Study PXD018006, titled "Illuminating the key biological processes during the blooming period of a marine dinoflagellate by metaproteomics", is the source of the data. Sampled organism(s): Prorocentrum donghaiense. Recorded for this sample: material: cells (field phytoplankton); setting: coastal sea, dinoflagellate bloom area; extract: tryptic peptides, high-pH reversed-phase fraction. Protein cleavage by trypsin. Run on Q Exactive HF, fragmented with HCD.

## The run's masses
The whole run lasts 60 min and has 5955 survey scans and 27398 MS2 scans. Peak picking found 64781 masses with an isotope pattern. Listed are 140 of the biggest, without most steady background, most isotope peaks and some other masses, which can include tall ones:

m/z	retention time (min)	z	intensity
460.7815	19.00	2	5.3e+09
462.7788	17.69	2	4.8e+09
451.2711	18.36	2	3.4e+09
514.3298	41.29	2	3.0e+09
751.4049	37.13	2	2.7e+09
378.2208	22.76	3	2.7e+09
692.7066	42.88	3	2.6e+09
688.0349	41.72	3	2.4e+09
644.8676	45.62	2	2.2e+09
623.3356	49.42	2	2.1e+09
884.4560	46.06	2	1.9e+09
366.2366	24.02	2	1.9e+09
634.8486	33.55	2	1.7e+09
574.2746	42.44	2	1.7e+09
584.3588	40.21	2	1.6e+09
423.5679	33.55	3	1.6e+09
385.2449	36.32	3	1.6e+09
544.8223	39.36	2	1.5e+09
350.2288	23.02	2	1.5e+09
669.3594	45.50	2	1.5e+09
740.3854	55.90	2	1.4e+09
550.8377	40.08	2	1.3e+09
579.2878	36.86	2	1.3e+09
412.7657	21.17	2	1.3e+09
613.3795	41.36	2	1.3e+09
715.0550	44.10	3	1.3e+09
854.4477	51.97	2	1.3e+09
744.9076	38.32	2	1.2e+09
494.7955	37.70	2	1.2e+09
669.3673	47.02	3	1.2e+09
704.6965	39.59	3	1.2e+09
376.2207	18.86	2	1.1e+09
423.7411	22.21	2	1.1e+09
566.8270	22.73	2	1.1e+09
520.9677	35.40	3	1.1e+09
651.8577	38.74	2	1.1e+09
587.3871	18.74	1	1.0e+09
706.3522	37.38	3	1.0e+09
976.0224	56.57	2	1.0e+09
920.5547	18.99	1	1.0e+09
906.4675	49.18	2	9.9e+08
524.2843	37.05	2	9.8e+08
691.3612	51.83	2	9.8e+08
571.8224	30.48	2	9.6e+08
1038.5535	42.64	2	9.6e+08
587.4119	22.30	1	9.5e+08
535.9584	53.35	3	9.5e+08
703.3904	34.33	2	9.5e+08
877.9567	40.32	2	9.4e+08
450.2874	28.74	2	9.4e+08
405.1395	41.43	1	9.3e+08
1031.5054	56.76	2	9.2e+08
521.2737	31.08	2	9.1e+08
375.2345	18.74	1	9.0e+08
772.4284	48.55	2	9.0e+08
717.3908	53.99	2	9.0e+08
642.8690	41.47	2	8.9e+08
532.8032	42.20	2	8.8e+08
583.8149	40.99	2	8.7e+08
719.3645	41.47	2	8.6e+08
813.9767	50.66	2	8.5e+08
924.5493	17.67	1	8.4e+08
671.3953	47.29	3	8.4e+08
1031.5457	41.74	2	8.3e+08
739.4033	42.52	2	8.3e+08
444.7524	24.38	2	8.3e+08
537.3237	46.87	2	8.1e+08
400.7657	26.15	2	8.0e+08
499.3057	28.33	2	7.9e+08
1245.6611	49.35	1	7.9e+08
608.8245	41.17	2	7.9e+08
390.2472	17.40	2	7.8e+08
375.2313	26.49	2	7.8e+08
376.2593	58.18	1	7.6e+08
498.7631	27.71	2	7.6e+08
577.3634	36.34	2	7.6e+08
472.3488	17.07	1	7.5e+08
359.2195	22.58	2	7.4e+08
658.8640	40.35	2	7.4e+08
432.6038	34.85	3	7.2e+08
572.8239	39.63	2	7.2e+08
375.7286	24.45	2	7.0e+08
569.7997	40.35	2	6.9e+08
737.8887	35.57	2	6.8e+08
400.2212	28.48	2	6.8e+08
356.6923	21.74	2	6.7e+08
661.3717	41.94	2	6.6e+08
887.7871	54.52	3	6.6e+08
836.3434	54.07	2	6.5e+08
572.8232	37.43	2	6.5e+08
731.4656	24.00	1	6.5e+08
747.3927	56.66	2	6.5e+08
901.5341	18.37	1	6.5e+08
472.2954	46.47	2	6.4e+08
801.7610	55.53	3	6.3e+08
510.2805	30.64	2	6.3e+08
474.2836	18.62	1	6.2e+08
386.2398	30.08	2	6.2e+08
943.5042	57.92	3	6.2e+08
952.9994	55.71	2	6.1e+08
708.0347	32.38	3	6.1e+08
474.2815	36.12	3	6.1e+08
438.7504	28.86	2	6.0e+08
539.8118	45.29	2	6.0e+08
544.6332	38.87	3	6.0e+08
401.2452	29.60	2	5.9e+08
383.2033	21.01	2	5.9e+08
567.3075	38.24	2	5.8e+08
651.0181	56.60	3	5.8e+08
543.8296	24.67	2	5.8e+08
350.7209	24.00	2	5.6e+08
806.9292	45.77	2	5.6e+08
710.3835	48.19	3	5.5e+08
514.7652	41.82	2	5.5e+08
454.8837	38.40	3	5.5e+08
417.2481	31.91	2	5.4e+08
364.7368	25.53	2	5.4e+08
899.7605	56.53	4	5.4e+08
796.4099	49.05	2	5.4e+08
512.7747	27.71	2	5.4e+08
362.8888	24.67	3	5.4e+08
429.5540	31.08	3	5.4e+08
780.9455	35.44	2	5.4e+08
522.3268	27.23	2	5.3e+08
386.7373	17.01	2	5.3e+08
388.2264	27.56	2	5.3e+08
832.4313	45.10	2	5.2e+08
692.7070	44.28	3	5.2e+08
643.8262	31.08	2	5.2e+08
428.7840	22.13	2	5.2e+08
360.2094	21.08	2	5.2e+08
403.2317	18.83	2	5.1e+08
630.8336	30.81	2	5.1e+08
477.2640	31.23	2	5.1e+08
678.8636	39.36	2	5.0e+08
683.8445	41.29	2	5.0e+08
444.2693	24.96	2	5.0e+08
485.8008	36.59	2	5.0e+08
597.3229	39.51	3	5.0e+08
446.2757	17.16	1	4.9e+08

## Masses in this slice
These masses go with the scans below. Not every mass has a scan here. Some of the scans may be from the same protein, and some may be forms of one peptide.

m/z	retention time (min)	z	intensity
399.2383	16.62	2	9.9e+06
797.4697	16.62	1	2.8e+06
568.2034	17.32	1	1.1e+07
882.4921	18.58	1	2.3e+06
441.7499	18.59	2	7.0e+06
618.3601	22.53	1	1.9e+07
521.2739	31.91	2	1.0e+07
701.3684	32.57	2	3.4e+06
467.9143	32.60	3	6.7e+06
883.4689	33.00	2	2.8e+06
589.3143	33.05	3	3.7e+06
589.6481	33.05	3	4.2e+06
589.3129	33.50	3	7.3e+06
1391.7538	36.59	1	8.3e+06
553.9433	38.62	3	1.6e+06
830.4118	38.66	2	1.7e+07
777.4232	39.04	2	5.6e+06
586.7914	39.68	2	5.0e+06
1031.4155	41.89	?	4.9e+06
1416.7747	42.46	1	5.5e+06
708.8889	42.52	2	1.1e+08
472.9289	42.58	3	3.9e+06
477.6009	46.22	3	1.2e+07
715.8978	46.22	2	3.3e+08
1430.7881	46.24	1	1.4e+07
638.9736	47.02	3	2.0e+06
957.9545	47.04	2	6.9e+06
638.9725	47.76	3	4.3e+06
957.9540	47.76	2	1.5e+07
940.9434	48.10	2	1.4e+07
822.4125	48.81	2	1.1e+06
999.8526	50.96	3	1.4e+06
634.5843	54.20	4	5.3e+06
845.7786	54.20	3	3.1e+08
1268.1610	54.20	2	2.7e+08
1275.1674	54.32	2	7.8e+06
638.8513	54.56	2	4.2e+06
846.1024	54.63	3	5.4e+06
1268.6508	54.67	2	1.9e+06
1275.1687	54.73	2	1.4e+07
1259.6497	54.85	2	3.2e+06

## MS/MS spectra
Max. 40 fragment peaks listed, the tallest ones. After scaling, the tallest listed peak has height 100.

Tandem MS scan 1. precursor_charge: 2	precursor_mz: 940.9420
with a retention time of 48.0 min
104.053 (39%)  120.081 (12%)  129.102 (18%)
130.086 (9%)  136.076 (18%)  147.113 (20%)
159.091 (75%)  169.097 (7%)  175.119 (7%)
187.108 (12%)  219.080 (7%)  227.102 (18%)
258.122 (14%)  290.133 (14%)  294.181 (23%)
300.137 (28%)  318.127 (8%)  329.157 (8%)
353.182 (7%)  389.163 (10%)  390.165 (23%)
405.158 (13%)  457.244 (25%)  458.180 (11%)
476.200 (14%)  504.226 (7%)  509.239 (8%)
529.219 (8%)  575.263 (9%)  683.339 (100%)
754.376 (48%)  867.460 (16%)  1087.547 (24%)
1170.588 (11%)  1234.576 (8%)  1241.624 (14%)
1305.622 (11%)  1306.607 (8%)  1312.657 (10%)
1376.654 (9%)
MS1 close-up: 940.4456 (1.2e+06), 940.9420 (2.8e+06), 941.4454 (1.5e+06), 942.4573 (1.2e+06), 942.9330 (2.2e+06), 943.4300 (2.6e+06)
Putative IDs:
1. VSMWAAM(ox)GYIAPEYFK as its M+1 isotope | very high
From: Chlorophyll a-chlorophyll c2-peridinin-protein (acpPC, A0A2U8YM03, Prorocentrum donghaiense)
Fragment ions:
ion	m/z
imm(M)	104.053
imm(F)	120.081
y1-18	129.102
y1-17	130.086
imm(Y)	136.076
y1	147.113
imm(W)	159.091
b2-18	169.097
b2	187.108
internal SM	219.080
internal PE	227.102
internal WA	258.122
internal MW-28	290.133
y2	294.181
b3-18	300.137
internal MW	318.127
internal MWA	389.163
internal PEY	390.165
internal SMW	405.158
y3	457.244
b4	504.226
b5	575.263
y5	683.339
y6	754.376
y7	867.460
y9	1087.547
y10-64	1170.588
y10	1234.576
y11-64	1241.624
y11	1305.622
y12-64	1312.657
y12	1376.654

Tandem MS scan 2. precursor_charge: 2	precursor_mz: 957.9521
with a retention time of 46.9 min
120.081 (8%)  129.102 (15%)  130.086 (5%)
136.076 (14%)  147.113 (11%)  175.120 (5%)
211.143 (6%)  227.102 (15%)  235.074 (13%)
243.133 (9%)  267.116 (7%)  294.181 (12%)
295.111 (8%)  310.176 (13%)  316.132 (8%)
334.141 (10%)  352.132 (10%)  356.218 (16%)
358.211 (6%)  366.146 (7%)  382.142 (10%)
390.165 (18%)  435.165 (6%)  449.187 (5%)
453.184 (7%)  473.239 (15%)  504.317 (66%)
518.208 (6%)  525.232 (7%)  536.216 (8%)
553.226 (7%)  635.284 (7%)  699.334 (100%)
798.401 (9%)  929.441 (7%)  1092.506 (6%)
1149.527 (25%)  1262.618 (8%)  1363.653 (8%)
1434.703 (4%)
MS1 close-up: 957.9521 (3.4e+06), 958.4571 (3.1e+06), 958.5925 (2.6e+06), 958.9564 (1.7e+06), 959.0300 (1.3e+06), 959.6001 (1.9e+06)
Putative IDs:
1. VSM(ox)FATIGYMVPEYYK | very high
From: Chlorophyll a-chlorophyll c2-peridinin-protein (acpPC, A0A2U8YM03, Prorocentrum donghaiense)
Fragment ions:
ion	m/z
imm(F)	120.081
y1-18	129.102
y1-17	130.086
imm(Y)	136.076
y1	147.113
internal PE	227.102
internal SM(ox)	235.074
internal M(ox)F-28	267.116
internal M(ox)F	295.111
y2	310.176
b3-18	316.132
b3	334.141
internal GYM	352.132
internal M(ox)FA	366.146
internal SM(ox)F	382.142
internal PEY	390.165
y3	473.239
internal PEYY	553.226
b6-18	635.284
y5	699.334
y6	798.401
y7	929.441
y8	1092.506
y9	1149.527
y10	1262.618
y11	1363.653
y12	1434.703

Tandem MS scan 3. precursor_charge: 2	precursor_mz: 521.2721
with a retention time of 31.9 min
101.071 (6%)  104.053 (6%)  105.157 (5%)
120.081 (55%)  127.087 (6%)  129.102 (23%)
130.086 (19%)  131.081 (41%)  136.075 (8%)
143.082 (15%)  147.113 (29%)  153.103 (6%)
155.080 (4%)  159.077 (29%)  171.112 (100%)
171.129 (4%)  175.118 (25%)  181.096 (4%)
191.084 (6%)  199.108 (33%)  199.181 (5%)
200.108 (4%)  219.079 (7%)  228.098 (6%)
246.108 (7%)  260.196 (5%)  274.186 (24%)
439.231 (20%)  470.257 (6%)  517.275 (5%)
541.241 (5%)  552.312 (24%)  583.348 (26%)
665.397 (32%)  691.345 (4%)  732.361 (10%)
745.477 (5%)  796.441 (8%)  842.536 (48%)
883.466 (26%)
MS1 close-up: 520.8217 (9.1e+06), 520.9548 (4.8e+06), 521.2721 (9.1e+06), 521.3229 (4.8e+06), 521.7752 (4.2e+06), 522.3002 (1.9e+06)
Putative IDs:
1. SASMLIYTR | very high
From: 40S ribosomal protein S25 (PMIC02512_LOCUS2703, A0A7S2X4N9, Prorocentrum micans)
Fragment ions:
ion	m/z
imm(M)	104.053
a2	131.081
imm(Y)	136.075
b2	159.077
y1	175.118
b3-18	228.098
b3	246.108
y3	439.231
y4	552.312
y5	665.397
y6	796.441
y7	883.466

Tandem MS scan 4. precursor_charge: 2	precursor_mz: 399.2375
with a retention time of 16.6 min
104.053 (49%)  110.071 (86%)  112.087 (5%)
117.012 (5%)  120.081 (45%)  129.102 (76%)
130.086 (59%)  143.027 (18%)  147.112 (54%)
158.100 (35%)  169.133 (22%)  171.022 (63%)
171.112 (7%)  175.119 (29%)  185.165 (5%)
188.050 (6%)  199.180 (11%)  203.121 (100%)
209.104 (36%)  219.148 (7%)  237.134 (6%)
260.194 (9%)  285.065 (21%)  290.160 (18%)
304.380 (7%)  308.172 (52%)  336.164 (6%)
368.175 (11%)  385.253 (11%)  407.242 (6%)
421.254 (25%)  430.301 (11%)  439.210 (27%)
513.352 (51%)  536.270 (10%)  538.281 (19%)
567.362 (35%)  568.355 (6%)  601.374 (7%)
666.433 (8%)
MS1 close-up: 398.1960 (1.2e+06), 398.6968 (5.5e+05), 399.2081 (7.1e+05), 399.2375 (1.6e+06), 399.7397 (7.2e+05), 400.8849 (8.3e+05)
Putative IDs:
1. MVHAVIK | very high
From: K Homology domain-containing protein (PCOR1329_LOCUS53455, A0ABN9V0U2, Prorocentrum cordatum)
Fragment ions:
ion	m/z
imm(M)	104.053
imm(H)	110.071
y1-18	129.102
y1-17	130.086
y1	147.112
internal AV	171.112
a2	203.121
internal HA	209.104
internal VH	237.134
y2	260.194
internal VHA	308.172
b3	368.175
internal VHAV	407.242
internal HAVI	421.254
y4	430.301
b4	439.210
b5	538.281
y5	567.362
y6	666.433

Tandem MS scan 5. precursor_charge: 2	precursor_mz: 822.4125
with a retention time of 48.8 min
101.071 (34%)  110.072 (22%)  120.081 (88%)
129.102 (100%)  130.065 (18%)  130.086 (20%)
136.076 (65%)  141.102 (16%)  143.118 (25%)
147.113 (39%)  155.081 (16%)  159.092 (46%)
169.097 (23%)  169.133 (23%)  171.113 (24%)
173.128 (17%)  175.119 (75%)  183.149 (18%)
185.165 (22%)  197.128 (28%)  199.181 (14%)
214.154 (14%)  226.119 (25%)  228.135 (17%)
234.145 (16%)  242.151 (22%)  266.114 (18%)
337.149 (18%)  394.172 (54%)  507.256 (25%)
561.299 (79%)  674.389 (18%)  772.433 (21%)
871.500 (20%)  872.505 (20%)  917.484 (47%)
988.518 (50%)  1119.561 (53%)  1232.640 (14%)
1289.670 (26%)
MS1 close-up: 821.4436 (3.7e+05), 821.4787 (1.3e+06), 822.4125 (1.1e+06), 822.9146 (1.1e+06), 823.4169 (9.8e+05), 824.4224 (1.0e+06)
Putative IDs:
1. EGPAGLMAGWIPTSTR | very high
From: Mitochondrial 2-oxoglutarate/malate carrier protein (PCOR1329_LOCUS76855, A0ABN9XIA0, Prorocentrum cordatum)
Fragment ions:
ion	m/z
internal PA-28	141.102
internal GL-28	143.118
internal GP	155.081
imm(W)	159.092
internal PA	169.097
internal GL	171.113
y1	175.119
internal GPA	226.119
internal AGL	242.151
b3-18	266.114
b4-18	337.149
b5-18	394.172
b6-18	507.256
y5	561.299
y6	674.389
y8	917.484
y9	988.518
y10	1119.561
y11	1232.640
y12	1289.670

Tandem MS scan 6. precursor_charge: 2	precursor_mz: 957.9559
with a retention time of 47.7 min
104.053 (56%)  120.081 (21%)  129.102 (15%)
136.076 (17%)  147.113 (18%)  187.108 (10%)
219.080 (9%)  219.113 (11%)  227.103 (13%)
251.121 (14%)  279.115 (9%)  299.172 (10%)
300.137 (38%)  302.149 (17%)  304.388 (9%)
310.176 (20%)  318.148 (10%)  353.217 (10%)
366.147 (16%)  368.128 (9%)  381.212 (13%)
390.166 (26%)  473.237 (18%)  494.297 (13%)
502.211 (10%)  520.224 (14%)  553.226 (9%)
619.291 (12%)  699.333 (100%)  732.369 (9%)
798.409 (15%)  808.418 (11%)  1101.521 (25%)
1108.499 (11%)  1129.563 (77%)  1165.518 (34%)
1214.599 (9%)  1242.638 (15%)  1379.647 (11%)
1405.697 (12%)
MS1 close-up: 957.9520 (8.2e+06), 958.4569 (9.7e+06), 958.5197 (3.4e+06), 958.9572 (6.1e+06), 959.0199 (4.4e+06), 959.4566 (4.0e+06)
Same precursor as scan 2. A modification may sit on another residue here, which would move the fragments between the two sites. Recurring here: scan 2's y1, y2, y3, y5 and y6.
Putative IDs:
1. VSMFATIGYM(ox)VPEYYK | very high
From: Chlorophyll a-chlorophyll c2-peridinin-protein (acpPC, A0A2U8YM03, Prorocentrum donghaiense)
Fragment ions:
ion	m/z
imm(M)	104.053
imm(F)	120.081
y1-18	129.102
imm(Y)	136.076
y1	147.113
b2	187.108
internal SM	219.080
internal FA	219.113
internal PE	227.103
internal MF-28	251.121
internal MF	279.115
b3-18	300.137
y2	310.176
b3	318.148
internal SMF	366.147
internal GYM(ox)	368.128
internal PEY	390.166
y3	473.237
internal PEYY	553.226
b6-18	619.291
y5	699.333
b7-18	732.369
y6	798.409
y9-64	1101.521
y8	1108.499
y9	1165.518
y10-64	1214.599
y11	1379.647

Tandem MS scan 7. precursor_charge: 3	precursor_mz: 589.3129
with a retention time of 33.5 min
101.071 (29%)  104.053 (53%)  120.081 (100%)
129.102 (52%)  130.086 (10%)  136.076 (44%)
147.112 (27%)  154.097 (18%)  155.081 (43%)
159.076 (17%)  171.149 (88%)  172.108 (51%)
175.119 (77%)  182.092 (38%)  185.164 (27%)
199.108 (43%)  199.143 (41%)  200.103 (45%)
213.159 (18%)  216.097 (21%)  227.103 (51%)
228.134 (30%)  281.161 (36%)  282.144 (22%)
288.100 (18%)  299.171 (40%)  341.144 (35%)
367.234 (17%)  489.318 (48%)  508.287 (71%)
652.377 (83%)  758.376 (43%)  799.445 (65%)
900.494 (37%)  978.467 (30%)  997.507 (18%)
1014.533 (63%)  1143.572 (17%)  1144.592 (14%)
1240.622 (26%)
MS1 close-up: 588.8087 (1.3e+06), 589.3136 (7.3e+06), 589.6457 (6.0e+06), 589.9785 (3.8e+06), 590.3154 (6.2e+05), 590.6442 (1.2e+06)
Putative IDs:
1. QAVINPENTFYSVKR | very high
From: Uncharacterized protein (PCOR1329_LOCUS51729, A0ABN9UVS5, Prorocentrum cordatum)
Fragment ions:
ion	m/z
a1	101.071
imm(F)	120.081
imm(Y)	136.076
a2	172.108
y1	175.119
b2-18	182.092
internal VI-28	185.164
internal PE-28	199.108
b2	200.103
internal VI	213.159
internal NT	216.097
internal PE	227.103
internal IN	228.134
b3-18	281.161
b3-17	282.144
b3	299.171
internal NPE	341.144
y4	489.318
b5-18	508.287
y5	652.377
y6	799.445
y7	900.494
y8-17	997.507
y8	1014.533
y9	1143.572
y10	1240.622

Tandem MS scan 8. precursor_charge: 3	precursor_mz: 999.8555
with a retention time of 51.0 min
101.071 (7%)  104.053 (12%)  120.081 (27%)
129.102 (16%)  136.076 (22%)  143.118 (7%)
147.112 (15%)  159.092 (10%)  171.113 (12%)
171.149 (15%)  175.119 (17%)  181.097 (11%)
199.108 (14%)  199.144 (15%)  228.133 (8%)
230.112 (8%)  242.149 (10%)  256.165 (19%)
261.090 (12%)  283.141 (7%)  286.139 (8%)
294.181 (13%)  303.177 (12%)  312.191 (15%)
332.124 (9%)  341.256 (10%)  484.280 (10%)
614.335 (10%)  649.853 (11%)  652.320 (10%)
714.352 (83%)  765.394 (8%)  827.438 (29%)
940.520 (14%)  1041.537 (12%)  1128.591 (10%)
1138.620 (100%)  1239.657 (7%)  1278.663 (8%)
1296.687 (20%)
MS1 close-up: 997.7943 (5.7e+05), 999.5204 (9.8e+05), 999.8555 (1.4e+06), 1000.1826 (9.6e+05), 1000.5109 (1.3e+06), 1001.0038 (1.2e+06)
Putative IDs:
1. VVGIDLGTTNSAVAAMEAGTPTIIPNAEGAR as its M+1 isotope | high
From: Uncharacterized protein (PCOR1329_LOCUS51729, A0ABN9UVS5, Prorocentrum cordatum)
Fragment ions:
ion	m/z
imm(M)	104.053
internal GI-28	143.118
internal GI	171.113
a2	171.149
y1	175.119
internal TP-18	181.097
internal TP	199.108
b2	199.144
internal AGT	230.112
internal AVA	242.149
b3	256.165
internal ME	261.090
internal PNA	283.141
internal GID	286.139
internal PTI-18	294.181
y3	303.177
internal PTI	312.191
internal AME	332.124
b5	484.280
y7	714.352
y8	827.438
y9	940.520
b12	1128.591
y11	1138.620
y12	1239.657
y13	1296.687

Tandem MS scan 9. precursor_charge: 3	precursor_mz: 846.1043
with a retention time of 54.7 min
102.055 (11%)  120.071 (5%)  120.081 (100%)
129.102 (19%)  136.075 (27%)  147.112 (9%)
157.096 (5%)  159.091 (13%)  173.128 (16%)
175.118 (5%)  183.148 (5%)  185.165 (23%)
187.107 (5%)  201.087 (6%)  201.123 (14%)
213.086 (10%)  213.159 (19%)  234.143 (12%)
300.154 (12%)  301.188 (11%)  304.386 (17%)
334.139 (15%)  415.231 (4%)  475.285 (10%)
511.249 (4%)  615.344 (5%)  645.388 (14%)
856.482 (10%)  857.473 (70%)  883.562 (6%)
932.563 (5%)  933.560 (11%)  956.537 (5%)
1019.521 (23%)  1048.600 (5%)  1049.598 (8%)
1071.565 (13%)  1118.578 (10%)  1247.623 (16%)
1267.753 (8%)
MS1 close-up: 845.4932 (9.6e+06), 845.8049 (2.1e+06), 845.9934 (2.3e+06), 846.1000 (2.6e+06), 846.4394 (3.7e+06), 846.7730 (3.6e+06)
Putative IDs:
1. LPGFLSPSYGVEFADVPN(deam)GLGALSK | very high
From: Chlorophyll a-chlorophyll c2-peridinin-protein (acpPC, A0A2U8YM03, Prorocentrum donghaiense)
Fragment ions:
ion	m/z
imm(E)	102.055
imm(F)	120.081
y1-18	129.102
imm(Y)	136.075
y1	147.112
internal GV	157.096
a2	183.148
y4-17^2	201.123
internal PN(deam)	213.086
y2	234.143
internal FAD	334.139
b4	415.231
y5	475.285
internal PN(deam)GLGA	511.249
b6	615.344
y7	645.388
y9	857.473
y10	956.537
b10	1019.521
y11	1071.565
b11	1118.578
b12	1247.623

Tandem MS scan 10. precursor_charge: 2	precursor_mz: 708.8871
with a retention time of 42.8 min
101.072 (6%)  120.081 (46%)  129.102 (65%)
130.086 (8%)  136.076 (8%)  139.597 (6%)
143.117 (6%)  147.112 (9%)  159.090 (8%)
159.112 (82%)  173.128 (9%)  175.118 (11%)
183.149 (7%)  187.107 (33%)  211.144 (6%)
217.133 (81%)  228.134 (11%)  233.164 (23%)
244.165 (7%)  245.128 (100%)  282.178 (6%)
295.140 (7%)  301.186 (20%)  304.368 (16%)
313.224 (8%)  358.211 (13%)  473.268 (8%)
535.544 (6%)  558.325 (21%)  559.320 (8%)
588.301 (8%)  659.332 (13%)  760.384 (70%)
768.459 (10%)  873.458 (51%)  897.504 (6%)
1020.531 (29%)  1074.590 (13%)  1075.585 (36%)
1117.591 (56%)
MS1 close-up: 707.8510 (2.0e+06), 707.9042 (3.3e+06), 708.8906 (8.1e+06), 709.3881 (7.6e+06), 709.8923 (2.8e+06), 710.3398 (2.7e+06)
Putative IDs:
1. VSLPFITADATGPK | very high
From: Uncharacterized protein (PCOR1329_LOCUS51729, A0ABN9UVS5, Prorocentrum cordatum)
Fragment ions:
ion	m/z
imm(F)	120.081
y1-18	129.102
y1-17	130.086
y1	147.112
a2	159.112
internal LP-28	183.149
b2	187.107
internal LP	211.144
internal PF-28	217.133
y2	244.165
internal PF	245.128
b3-18	282.178
y3	301.186
internal LPF	358.211
y5	473.268
y6	588.301
y7	659.332
y8	760.384
y9	873.458
y10	1020.531
y11	1117.591

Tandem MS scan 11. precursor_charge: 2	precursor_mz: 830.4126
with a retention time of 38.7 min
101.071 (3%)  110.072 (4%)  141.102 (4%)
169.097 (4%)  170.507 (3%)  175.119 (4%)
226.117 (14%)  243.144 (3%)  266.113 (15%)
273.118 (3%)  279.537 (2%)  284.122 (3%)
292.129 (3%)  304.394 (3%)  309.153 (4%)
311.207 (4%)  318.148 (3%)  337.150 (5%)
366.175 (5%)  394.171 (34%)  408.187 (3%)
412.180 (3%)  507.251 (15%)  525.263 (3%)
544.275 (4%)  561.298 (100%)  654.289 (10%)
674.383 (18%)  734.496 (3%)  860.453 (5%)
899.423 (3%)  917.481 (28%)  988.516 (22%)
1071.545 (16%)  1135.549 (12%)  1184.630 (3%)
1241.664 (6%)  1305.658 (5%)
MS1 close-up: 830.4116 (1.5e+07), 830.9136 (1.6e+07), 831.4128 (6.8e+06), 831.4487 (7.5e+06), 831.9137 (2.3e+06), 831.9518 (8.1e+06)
Against scan 5, the neutral mass is about 16.00 Da heavier. Shared peaks include scan 5's y1, y5, y6, y8 and y9. Shifted by that mass: that scan's y10 to 1135.549, y12 to 1305.658.
Putative IDs:
1. EGPAGLM(ox)AGWIPTSTR | very high
From: Mitochondrial 2-oxoglutarate/malate carrier protein (PCOR1329_LOCUS76855, A0ABN9XIA0, Prorocentrum cordatum)
Fragment ions:
ion	m/z
internal PA-28	141.102
internal PA	169.097
y1	175.119
internal GPA	226.117
b3-18	266.113
b3	284.122
internal GLM(ox)	318.148
b4-18	337.150
b5-18	394.171
b5	412.180
b6-18	507.251
b6	525.263
y5-17	544.275
y5	561.298
b7-18	654.289
y6	674.383
y7	860.453
y8	917.481
y9	988.516
y10	1135.549
y11-64	1184.630
y12-64	1241.664
y12	1305.658

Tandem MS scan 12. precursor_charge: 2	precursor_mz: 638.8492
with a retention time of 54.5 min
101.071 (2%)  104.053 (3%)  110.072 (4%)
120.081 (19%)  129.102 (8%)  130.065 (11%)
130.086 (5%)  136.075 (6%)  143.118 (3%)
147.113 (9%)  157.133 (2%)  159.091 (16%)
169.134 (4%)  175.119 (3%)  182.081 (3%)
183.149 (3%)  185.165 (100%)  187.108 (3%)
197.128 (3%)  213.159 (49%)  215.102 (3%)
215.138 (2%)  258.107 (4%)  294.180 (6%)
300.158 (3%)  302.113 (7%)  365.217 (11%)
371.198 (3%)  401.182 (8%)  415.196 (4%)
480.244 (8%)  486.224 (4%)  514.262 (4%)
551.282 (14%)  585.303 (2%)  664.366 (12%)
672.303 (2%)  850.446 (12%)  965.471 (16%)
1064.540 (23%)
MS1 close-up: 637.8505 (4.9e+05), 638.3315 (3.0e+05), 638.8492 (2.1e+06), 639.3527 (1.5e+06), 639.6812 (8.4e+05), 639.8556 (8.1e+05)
Putative IDs: not identified

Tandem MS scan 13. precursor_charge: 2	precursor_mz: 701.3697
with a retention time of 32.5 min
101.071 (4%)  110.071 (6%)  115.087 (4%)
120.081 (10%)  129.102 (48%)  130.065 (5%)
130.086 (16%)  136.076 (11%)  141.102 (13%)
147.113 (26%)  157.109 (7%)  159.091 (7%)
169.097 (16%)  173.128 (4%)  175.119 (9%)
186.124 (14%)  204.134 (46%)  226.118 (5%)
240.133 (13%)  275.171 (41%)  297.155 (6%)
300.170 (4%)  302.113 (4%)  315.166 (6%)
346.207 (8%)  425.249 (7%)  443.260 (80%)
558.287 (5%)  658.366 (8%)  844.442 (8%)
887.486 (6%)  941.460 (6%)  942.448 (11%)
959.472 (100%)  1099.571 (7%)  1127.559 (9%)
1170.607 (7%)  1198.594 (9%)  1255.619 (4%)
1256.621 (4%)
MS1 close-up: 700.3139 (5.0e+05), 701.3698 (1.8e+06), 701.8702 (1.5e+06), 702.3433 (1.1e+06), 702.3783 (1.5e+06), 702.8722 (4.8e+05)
Putative IDs:
1. RPAGLYWDPAAGK | very high
From: Starch synthase catalytic domain-containing protein (PCOR1329_LOCUS67616, A0ABN9WI96, Prorocentrum cordatum)
Fragment ions:
ion	m/z
y1-18	129.102
y1-17	130.086
imm(Y)	136.076
internal PA-28	141.102
y1	147.113
imm(W)	159.091
internal PA	169.097
y2-18	186.124
y2	204.134
internal PAG	226.118
internal PAA	240.133
y3	275.171
internal PAAG	297.155
internal WD	302.113
y4	346.207
y5	443.260
y6	558.287
b6	658.366
b7	844.442
b8-18	941.460
b8-17	942.448
b8	959.472
a10	1099.571
b10	1127.559
a11	1170.607
b11	1198.594
b12	1255.619
b12 13C	1256.621

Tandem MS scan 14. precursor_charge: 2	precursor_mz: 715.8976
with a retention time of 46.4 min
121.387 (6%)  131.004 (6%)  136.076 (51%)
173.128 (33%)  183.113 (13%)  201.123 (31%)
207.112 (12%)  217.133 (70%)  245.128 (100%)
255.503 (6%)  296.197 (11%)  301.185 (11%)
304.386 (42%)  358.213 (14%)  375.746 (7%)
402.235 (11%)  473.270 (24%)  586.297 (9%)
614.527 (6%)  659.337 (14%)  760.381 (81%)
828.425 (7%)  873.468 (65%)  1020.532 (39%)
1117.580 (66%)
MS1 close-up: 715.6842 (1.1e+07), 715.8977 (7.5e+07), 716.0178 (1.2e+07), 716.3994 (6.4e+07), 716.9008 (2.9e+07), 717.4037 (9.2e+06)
Putative IDs:
1. ISLPFITADATGPK | very high
From: a variant or close relative of Uncharacterized protein (PCOR1329_LOCUS51729, A0ABN9UVS5, Prorocentrum cordatum)
Fragment ions:
ion	m/z
a2	173.128
b2-18	183.113
b2	201.123
internal PF-28	217.133
internal PF	245.128
b3-18	296.197
y3	301.185
internal LPF	358.213
y4	402.235
y5	473.270
y7	659.337
y8	760.381
y9	873.468
y10	1020.532
y11	1117.580

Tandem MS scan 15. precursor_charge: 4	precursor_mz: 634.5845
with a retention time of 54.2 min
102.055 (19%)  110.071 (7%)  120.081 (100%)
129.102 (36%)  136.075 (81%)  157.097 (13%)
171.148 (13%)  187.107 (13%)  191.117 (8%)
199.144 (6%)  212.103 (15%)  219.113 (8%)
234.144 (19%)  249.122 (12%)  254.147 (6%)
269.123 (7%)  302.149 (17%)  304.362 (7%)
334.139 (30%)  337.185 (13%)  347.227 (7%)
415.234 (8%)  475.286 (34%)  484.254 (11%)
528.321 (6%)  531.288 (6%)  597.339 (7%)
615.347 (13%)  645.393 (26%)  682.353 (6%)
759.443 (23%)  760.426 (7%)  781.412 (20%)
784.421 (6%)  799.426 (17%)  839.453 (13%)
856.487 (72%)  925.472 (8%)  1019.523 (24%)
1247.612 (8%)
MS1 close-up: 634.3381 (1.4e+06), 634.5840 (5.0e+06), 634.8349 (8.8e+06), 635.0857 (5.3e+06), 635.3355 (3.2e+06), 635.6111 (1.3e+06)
Against scan 9, the neutral mass is about 0.98 Da lighter. The peaks in common include that scan's b4, b6, b10, b12, y2, y5 and y7. Moved by the same mass: scan 9's y9 to 856.487.
Putative IDs:
1. LPGFLSPSYGVEFADVPNGLGALSK | very high
From: Chlorophyll a-chlorophyll c2-peridinin-protein (acpPC, A0A2U8YM03, Prorocentrum donghaiense)
Fragment ions:
ion	m/z
imm(E)	102.055
imm(F)	120.081
y1-18	129.102
imm(Y)	136.075
internal GV	157.097
internal FA-28	191.117
internal PN	212.103
internal FA	219.113
y2	234.144
internal PNG	269.123
internal PGF	302.149
internal FAD	334.139
y3	347.227
b4	415.234
y5	475.286
b5	528.321
b6-18	597.339
b6	615.347
y7	645.393
y8	759.443
b8-18	781.412
b8	799.426
y9-17	839.453
y9	856.487
b10	1019.523
b12	1247.612

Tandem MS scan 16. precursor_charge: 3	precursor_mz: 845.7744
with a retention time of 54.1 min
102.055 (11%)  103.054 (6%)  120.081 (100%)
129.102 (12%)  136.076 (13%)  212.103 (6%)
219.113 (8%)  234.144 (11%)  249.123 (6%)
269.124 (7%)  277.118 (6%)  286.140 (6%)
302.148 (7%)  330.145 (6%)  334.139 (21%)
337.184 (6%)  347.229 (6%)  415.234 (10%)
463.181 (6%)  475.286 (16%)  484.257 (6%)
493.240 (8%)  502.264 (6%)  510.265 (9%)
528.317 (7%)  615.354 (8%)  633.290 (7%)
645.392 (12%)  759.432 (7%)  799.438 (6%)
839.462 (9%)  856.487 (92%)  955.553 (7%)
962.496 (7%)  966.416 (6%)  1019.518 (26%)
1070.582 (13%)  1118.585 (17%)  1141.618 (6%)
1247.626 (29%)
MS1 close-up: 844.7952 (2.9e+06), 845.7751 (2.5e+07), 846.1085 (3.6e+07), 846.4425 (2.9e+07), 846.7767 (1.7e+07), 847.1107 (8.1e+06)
Same neutral mass as scan 15, at another charge and at about the same time. Recurring here: scan 15's b10, b12, y2, y3, y5, y7, y8 and y9.
Putative IDs:
1. LPGFLSPSYGVEFADVPNGLGALSK | very high
From: Chlorophyll a-chlorophyll c2-peridinin-protein (acpPC, A0A2U8YM03, Prorocentrum donghaiense)
Fragment ions:
ion	m/z
imm(E)	102.055
imm(F)	120.081
y1-18	129.102
imm(Y)	136.076
internal PN	212.103
internal FA	219.113
y2	234.144
internal EF-28	249.123
internal PNG	269.124
internal EF	277.118
internal GVE	286.140
internal PGF	302.148
internal FAD	334.139
y3	347.229
b4	415.234
internal EFAD	463.181
y5	475.286
internal PGFLS	502.264
internal PNGLGA	510.265
b5	528.317
b6	615.354
internal PSYGVE	633.290
y7	645.392
y8	759.432
b8	799.438
y9-17	839.462
y9	856.487
y10	955.553
b9	962.496
b10	1019.518
y11	1070.582
b11	1118.585
y12	1141.618
b12	1247.626

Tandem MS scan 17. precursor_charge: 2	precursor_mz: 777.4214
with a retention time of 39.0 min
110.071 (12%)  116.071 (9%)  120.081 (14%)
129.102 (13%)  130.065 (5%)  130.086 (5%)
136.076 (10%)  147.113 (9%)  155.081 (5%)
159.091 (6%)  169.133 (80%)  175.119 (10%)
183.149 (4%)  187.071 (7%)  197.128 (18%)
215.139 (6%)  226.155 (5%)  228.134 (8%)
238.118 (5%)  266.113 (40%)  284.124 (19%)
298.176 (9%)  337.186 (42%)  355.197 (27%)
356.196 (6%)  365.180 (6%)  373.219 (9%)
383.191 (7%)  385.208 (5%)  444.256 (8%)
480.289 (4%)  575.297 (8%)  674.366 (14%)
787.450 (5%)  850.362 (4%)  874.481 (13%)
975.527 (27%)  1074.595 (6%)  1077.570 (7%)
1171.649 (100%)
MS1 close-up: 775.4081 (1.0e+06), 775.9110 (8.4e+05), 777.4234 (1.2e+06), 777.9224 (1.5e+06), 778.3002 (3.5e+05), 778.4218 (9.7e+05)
Putative IDs:
1. EGPVPVTSIVMAPTR | very high
From: RNA helicase (PCOR1329_LOCUS48846, A0ABN9UKD5, Prorocentrum cordatum)
Fragment ions:
ion	m/z
internal GP	155.081
internal PV-28	169.133
y1	175.119
b2	187.071
internal PV	197.128
b3-18	266.113
b3	284.124
internal PVT	298.176
a4	355.197
y3-17	356.196
b4-18	365.180
y3	373.219
b4	383.191
internal PVTS	385.208
y4	444.256
y5	575.297
y6	674.366
y7	787.450
y8	874.481
y9	975.527
y10	1074.595
y11	1171.649

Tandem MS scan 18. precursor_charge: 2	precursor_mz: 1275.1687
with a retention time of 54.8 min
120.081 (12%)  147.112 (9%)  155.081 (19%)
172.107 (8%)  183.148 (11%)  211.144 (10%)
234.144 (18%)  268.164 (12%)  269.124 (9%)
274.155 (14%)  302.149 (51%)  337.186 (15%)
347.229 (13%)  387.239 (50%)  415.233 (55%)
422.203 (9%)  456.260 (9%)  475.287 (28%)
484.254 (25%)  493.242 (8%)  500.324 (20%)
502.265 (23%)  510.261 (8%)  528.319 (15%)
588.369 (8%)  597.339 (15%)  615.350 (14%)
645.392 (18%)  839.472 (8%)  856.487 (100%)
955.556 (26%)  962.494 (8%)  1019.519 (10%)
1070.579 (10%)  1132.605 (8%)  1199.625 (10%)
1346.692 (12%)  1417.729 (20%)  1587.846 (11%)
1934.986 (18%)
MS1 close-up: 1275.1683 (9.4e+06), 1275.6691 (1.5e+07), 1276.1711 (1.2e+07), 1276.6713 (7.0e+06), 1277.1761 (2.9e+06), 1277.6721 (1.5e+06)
Putative IDs: not identified

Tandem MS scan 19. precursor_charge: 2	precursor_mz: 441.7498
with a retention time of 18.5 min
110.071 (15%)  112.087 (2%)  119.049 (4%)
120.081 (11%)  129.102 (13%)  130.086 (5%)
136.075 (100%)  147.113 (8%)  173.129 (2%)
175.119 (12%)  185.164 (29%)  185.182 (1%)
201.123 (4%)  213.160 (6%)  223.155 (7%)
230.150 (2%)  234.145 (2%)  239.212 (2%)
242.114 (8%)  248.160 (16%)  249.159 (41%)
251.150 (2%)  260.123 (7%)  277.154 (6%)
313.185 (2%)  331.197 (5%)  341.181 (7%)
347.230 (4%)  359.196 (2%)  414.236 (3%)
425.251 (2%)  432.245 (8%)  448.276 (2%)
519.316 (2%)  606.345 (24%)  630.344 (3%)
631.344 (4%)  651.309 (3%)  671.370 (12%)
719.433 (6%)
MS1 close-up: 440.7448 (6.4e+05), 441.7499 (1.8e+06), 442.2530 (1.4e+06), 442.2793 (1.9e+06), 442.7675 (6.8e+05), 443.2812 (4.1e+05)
Putative IDs:
1. YLSATVTK | very high
From: Uncharacterized protein (PCOR1329_LOCUS51729, A0ABN9UVS5, Prorocentrum cordatum)
Fragment ions:
ion	m/z
y1-18	129.102
y1-17	130.086
imm(Y)	136.075
y1	147.113
internal LS-28	173.129
internal LS	201.123
y2-18	230.150
internal SAT-18	242.114
y2	248.160
a2	249.159
internal SAT	260.123
b2	277.154
y3	347.230
y4	448.276
y5	519.316
y6	606.345
y7	719.433

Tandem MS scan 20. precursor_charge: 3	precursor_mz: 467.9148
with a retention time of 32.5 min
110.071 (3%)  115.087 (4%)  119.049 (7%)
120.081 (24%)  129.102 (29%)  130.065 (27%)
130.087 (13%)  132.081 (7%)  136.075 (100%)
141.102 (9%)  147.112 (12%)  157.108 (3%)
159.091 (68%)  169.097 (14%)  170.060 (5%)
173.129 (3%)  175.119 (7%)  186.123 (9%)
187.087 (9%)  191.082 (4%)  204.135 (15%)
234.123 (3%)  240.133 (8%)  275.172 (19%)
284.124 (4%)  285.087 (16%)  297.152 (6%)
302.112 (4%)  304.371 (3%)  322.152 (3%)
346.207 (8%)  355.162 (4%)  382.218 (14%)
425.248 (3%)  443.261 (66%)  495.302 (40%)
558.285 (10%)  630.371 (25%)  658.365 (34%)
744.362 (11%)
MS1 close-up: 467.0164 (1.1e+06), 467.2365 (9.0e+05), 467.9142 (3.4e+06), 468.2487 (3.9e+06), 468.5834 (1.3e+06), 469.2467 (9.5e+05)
Same neutral mass as scan 13, in a different charge state and at about the same time. Shared peaks include scan 13's b6, y1, y2, y3, y4, y5 and y6.
Putative IDs:
1. RPAGLYWDPAAGK | very high
From: Starch synthase catalytic domain-containing protein (PCOR1329_LOCUS67616, A0ABN9WI96, Prorocentrum cordatum)
Fragment ions:
ion	m/z
y1-18	129.102
y1-17	130.087
imm(Y)	136.075
internal PA-28	141.102
y1	147.112
imm(W)	159.091
internal PA	169.097
y2-18	186.123
y2	204.135
internal PAA	240.133
y3	275.172
internal DPA	284.124
internal PAAG	297.152
internal WD	302.112
y4	346.207
internal DPAA	355.162
b4	382.218
y5	443.261
b5	495.302
y6	558.285
a6	630.371
b6	658.365
y7	744.362

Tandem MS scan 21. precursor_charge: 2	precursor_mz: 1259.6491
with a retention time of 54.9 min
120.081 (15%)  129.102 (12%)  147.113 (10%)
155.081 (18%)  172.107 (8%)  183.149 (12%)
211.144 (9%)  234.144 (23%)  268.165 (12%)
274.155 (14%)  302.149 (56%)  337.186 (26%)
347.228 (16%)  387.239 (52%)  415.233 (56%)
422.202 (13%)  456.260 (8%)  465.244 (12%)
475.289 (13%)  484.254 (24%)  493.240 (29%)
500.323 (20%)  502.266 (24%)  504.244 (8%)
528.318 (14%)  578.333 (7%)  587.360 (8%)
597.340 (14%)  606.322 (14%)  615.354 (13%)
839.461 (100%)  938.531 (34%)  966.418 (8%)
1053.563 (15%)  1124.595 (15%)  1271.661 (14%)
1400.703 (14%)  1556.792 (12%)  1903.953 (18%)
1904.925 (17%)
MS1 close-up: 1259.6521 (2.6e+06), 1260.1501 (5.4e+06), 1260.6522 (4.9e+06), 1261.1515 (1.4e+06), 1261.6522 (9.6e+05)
Relative to scan 16, this peptide measures about 17.02 Da lighter. The peaks in common include that scan's b4, b5, b6, y2, y3 and y5. Shifted by that mass: that scan's y9 to 839.461, y10 to 938.531, y11 to 1053.563, y12 to 1124.595.
Putative IDs:
1. LPGFLSPSYGVEFADVPN(-nh3)GLGALSK | moderate
From: Chlorophyll a-chlorophyll c2-peridinin-protein (acpPC, A0A2U8YM03, Prorocentrum donghaiense), if the peptide is right
Fragment ions:
ion	m/z
imm(F)	120.081
y1-18	129.102
y1	147.113
internal PG	155.081
a2	183.149
b2	211.144
y2	234.144
b3	268.165
internal PGF	302.149
y3	347.228
a4	387.239
b4	415.233
internal PN(-nh3)GLG	422.202
y5	475.289
internal PN(-nh3)GLGA	493.240
a5	500.323
internal PGFLS	502.266
internal PSYGV	504.244
b5	528.318
b6-18	597.340
b6	615.354
y9	839.461
y10	938.531
y11	1053.563
y12	1124.595
y13	1271.661
y14	1400.703
y16	1556.792
y19	1903.953

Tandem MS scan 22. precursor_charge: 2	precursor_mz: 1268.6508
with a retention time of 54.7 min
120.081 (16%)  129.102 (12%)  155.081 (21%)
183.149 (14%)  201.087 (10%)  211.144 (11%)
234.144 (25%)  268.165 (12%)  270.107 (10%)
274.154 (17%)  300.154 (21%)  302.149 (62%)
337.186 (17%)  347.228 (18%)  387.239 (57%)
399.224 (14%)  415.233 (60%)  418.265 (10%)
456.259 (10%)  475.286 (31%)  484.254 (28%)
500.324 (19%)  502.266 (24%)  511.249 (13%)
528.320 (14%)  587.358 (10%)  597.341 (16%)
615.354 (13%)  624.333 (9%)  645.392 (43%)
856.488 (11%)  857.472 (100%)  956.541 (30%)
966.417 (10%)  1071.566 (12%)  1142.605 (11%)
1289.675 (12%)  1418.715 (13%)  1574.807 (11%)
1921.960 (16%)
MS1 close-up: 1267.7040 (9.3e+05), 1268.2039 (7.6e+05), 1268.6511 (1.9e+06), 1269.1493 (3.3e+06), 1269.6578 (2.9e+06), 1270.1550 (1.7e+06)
Same neutral mass as scan 9, at another charge and at about the same time. Shared peaks include that scan's b4, b6, y2, y5, y7, y9, y10 and y11.
Putative IDs:
1. LPGFLSPSYGVEFADVPN(deam)GLGALSK | very high
From: Chlorophyll a-chlorophyll c2-peridinin-protein (acpPC, A0A2U8YM03, Prorocentrum donghaiense)
Fragment ions:
ion	m/z
imm(F)	120.081
y1-18	129.102
internal PG	155.081
a2	183.149
b2	211.144
y2	234.144
b3	268.165
internal PN(deam)G	270.107
internal PGF	302.149
y3	347.228
a4	387.239
b4	415.233
y4	418.265
y5	475.286
a5	500.324
internal PGFLS	502.266
internal PN(deam)GLGA	511.249
b5	528.320
a6	587.358
b6-18	597.341
b6	615.354
y7	645.392
y9	857.472
y10	956.541
y11	1071.566
y12	1142.605
y13	1289.675
y14	1418.715
y16	1574.807
y19	1921.960

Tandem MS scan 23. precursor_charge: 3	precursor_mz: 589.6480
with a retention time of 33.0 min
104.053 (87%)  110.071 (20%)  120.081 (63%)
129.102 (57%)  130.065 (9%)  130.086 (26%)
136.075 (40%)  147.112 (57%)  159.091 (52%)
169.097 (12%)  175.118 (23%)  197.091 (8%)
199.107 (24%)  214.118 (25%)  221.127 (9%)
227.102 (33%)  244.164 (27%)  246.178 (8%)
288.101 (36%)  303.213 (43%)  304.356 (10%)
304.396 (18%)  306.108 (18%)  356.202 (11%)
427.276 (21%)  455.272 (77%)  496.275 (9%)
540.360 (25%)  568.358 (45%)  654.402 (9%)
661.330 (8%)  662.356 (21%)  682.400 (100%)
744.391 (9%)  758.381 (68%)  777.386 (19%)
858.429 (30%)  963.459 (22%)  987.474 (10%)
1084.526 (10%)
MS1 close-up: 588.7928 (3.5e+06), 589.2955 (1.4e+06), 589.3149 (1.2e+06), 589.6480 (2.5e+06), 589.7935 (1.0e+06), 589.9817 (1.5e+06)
Putative IDs:
1. RQAVINPENTFYSVK as its M+1 isotope | very high
From: Uncharacterized protein (PCOR1329_LOCUS51729, A0ABN9UVS5, Prorocentrum cordatum)
Fragment ions:
ion	m/z
imm(F)	120.081
y1-18	129.102
y1-17	130.086
imm(Y)	136.075
y1	147.112
internal PE-28	199.107
internal PE	227.102
y2	246.178
b3	356.202
a4	427.276
b4	455.272
y4	496.275
a5	540.360
b5	568.358
a6	654.402
b6	682.400
y6	744.391
y7	858.429
y8	987.474
y9	1084.526

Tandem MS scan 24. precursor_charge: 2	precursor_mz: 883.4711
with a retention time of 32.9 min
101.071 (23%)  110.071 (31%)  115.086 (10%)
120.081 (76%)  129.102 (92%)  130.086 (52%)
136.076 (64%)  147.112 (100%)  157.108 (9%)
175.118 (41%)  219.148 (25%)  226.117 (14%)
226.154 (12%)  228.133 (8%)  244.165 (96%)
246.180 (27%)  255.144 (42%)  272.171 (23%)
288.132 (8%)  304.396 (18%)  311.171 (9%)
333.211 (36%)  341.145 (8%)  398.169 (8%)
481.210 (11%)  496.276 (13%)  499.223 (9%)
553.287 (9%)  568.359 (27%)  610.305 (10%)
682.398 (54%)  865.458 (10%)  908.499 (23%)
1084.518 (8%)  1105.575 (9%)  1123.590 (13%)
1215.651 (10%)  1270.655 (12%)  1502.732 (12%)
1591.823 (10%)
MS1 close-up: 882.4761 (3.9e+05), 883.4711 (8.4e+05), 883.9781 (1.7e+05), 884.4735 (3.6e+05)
Putative IDs:
1. RQAVINPENTFYSVK | high
From: Uncharacterized protein (PCOR1329_LOCUS51729, A0ABN9UVS5, Prorocentrum cordatum)
Fragment ions:
ion	m/z
imm(Q)	101.071
imm(F)	120.081
y1-18	129.102
y1-17	130.086
imm(Y)	136.076
y1	147.112
internal IN	228.133
y2	246.180
y3	333.211
internal NPE	341.145
internal FYS	398.169
y4	496.276
b10-18^2	553.287
b5	568.359
b6	682.398
b8	908.499
y9	1084.518
b10-18	1105.575
b10	1123.590
b11	1270.655
b13-18	1502.732
y14-18	1591.823

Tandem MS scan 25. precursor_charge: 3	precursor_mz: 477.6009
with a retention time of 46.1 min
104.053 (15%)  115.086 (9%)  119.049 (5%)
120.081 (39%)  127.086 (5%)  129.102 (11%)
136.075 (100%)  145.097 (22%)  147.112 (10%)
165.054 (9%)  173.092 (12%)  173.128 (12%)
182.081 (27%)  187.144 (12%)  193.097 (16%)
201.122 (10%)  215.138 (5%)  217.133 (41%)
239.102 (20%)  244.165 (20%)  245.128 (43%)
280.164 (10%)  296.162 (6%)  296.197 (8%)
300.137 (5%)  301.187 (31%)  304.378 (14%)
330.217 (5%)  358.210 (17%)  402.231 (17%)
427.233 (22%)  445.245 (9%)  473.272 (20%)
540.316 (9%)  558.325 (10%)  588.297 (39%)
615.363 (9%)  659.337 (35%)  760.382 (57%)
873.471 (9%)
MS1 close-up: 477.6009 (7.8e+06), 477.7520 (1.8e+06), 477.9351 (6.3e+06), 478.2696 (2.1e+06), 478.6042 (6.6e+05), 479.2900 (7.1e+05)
Same neutral mass as scan 14, in a different charge state and at about the same time. The peaks in common include that scan's b2, y3, y4, y5, y7, y8 and y9.
Putative IDs:
1. ISLPFITADATGPK | very high
From: a variant or close relative of Uncharacterized protein (PCOR1329_LOCUS51729, A0ABN9UVS5, Prorocentrum cordatum)
Fragment ions:
ion	m/z
imm(F)	120.081
y1-18	129.102
internal TA-28	145.097
y1	147.112
internal TA	173.092
a2	173.128
internal IT-28	187.144
b2	201.122
internal IT	215.138
internal PF-28	217.133
y2	244.165
internal PF	245.128
b3-18	296.197
y3	301.187
internal LPF	358.210
y4	402.231
internal SLPF	445.245
y5	473.272
b5-18	540.316
b5	558.325
y6	588.297
y7	659.337
y8	760.382
y9	873.471

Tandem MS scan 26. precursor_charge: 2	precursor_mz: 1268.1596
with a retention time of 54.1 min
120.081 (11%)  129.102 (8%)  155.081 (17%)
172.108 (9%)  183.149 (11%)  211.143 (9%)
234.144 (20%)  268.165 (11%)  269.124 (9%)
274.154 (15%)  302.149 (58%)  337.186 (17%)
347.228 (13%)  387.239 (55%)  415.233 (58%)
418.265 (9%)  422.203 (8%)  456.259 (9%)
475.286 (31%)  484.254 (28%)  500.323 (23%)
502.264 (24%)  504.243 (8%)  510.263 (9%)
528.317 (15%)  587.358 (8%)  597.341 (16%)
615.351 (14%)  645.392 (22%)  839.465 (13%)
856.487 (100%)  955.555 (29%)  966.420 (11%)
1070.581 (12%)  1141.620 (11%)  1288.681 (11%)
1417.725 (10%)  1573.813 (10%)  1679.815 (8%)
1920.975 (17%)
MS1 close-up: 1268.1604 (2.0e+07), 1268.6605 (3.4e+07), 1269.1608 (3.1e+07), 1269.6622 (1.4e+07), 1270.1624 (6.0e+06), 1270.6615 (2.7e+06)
Same neutral mass as scan 16, in a different charge state and at about the same time. The peaks in common include that scan's y2, y3, y5, y7, y9, y10, y11 and y12.
Putative IDs:
1. LPGFLSPSYGVEFADVPNGLGALSK | very high
From: Chlorophyll a-chlorophyll c2-peridinin-protein (acpPC, A0A2U8YM03, Prorocentrum donghaiense)
Fragment ions:
ion	m/z
imm(F)	120.081
y1-18	129.102
internal PG	155.081
a2	183.149
b2	211.143
y2	234.144
b3	268.165
internal PNG	269.124
internal PGF	302.149
y3	347.228
a4	387.239
b4	415.233
y4	418.265
y5	475.286
a5	500.323
internal PGFLS	502.264
internal PSYGV	504.243
internal PNGLGA	510.263
b5	528.317
b6-18	597.341
b6	615.351
y7	645.392
y9-17	839.465
y9	856.487
y10	955.555
y11	1070.581
y12	1141.620
y13	1288.681
y14	1417.725
y16	1573.813
b16	1679.815
y19	1920.975

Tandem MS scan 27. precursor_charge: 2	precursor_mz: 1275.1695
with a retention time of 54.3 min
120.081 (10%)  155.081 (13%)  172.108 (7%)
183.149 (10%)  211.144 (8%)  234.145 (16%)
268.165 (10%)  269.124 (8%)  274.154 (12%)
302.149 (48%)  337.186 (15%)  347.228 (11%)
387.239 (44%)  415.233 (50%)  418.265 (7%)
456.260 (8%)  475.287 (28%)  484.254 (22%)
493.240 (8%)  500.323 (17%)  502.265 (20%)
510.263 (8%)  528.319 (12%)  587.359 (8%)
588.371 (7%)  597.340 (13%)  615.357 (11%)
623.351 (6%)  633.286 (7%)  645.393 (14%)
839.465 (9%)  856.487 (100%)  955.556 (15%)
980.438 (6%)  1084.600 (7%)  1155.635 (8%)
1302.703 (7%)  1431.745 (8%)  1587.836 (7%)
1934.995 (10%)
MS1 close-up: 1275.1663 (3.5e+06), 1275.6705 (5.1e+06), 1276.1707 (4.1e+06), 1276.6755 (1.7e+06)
Putative IDs: none found

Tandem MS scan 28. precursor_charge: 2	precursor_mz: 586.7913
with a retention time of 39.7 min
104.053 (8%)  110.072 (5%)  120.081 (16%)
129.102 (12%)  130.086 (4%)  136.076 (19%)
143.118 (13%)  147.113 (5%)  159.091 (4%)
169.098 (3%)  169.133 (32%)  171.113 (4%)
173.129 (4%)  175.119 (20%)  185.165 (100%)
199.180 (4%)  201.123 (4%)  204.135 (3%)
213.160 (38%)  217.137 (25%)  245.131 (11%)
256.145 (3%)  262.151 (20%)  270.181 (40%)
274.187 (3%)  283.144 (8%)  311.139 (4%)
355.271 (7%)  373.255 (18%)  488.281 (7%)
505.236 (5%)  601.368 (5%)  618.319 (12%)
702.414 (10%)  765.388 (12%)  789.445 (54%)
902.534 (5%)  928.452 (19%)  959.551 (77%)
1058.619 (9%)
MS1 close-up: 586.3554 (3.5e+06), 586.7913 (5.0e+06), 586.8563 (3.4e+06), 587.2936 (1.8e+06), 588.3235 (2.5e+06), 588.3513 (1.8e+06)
Putative IDs:
1. LMYFLQDSR | very high
From: Fe2OG dioxygenase domain-containing protein (PCOR1329_LOCUS65939, A0ABN9WDI5, Prorocentrum cordatum)
Fragment ions:
ion	m/z
imm(M)	104.053
imm(F)	120.081
imm(Y)	136.076
y1	175.119
a2	217.137
b2	245.131
y2	262.151
y4	505.236
y5	618.319
y6	765.388
y7	928.452

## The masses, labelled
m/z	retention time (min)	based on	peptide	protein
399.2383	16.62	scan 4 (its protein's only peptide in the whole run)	MVHAVIK	K Homology domain-containing protein (A0ABN9V0U2) (rests on one peptide)
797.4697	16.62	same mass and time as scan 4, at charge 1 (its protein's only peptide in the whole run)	MVHAVIK	K Homology domain-containing protein (A0ABN9V0U2) (rests on one peptide)
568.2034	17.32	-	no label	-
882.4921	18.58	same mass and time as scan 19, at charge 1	YLSATVTK	Uncharacterized protein (A0ABN9UVS5)
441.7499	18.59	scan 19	YLSATVTK	Uncharacterized protein (A0ABN9UVS5)
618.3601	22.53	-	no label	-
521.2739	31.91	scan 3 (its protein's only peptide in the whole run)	SASMLIYTR	40S ribosomal protein S25 (A0A7S2X4N9) (rests on one peptide)
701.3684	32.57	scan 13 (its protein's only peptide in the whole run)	RPAGLYWDPAAGK	Starch synthase catalytic domain-containing protein (A0ABN9WI96) (rests on one peptide)
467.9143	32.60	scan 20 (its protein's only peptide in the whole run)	RPAGLYWDPAAGK	Starch synthase catalytic domain-containing protein (A0ABN9WI96) (rests on one peptide)
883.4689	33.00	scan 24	RQAVINPENTFYSVK	Uncharacterized protein (A0ABN9UVS5)
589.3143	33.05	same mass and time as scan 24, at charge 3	RQAVINPENTFYSVK	Uncharacterized protein (A0ABN9UVS5)
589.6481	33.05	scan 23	RQAVINPENTFYSVK as its M+1 isotope	Uncharacterized protein (A0ABN9UVS5)
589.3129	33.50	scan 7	QAVINPENTFYSVKR	Uncharacterized protein (A0ABN9UVS5)
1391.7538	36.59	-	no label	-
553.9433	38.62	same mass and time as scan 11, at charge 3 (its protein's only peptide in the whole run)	EGPAGLM(ox)AGWIPTSTR	Mitochondrial 2-oxoglutarate/malate carrier protein (A0ABN9XIA0) (rests on one peptide)
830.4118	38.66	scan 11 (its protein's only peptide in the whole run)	EGPAGLM(ox)AGWIPTSTR	Mitochondrial 2-oxoglutarate/malate carrier protein (A0ABN9XIA0) (rests on one peptide)
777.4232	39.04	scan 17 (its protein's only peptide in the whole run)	EGPVPVTSIVMAPTR	RNA helicase (A0ABN9UKD5) (rests on one peptide)
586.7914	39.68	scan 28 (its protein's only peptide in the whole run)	LMYFLQDSR	Fe2OG dioxygenase domain-containing protein (A0ABN9WDI5) (rests on one peptide)
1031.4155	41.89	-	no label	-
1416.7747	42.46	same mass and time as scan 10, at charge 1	VSLPFITADATGPK	Uncharacterized protein (A0ABN9UVS5)
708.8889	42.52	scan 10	VSLPFITADATGPK	Uncharacterized protein (A0ABN9UVS5)
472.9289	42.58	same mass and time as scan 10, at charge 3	VSLPFITADATGPK	Uncharacterized protein (A0ABN9UVS5)
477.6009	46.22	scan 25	ISLPFITADATGPK	a variant or close relative of Uncharacterized protein (A0ABN9UVS5)
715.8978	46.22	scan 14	ISLPFITADATGPK	a variant or close relative of Uncharacterized protein (A0ABN9UVS5)
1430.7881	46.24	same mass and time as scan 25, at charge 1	ISLPFITADATGPK	a variant or close relative of Uncharacterized protein (A0ABN9UVS5)
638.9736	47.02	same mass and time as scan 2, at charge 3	VSM(ox)FATIGYMVPEYYK	acpPC
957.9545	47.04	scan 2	VSM(ox)FATIGYMVPEYYK	acpPC
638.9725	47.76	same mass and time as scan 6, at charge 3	VSMFATIGYM(ox)VPEYYK	acpPC
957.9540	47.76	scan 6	VSMFATIGYM(ox)VPEYYK	acpPC
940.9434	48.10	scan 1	VSMWAAM(ox)GYIAPEYFK as its M+1 isotope	acpPC
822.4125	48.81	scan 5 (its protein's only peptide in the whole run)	EGPAGLMAGWIPTSTR	Mitochondrial 2-oxoglutarate/malate carrier protein (A0ABN9XIA0) (rests on one peptide)
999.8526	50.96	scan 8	VVGIDLGTTNSAVAAMEAGTPTIIPNAEGAR as its M+1 isotope	Uncharacterized protein (A0ABN9UVS5)
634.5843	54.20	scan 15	LPGFLSPSYGVEFADVPNGLGALSK	acpPC
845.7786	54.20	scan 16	LPGFLSPSYGVEFADVPNGLGALSK	acpPC
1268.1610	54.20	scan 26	LPGFLSPSYGVEFADVPNGLGALSK	acpPC
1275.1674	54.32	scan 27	no label	-
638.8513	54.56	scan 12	no label	-
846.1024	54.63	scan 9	LPGFLSPSYGVEFADVPN(deam)GLGALSK	acpPC
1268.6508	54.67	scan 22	LPGFLSPSYGVEFADVPN(deam)GLGALSK	acpPC
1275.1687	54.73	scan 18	no label	-
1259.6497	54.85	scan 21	LPGFLSPSYGVEFADVPN(-nh3)GLGALSK (uncertain)	acpPC, if the peptide is right

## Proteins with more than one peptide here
- Scans 1, 2, 6, 9, 15, 16, 22 and 26: 3 peptides of Chlorophyll a-chlorophyll c2-peridinin-protein (acpPC, A0A2U8YM03, Prorocentrum donghaiense). These scans cover residues 190-230 and 371-386 of its 498 residues. Scan 21 may belong here too.
- Scans 7, 8, 10, 14, 19, 23, 24 and 25: 6 peptides of Uncharacterized protein (PCOR1329_LOCUS51729, A0ABN9UVS5, Prorocentrum cordatum) or of its close relatives.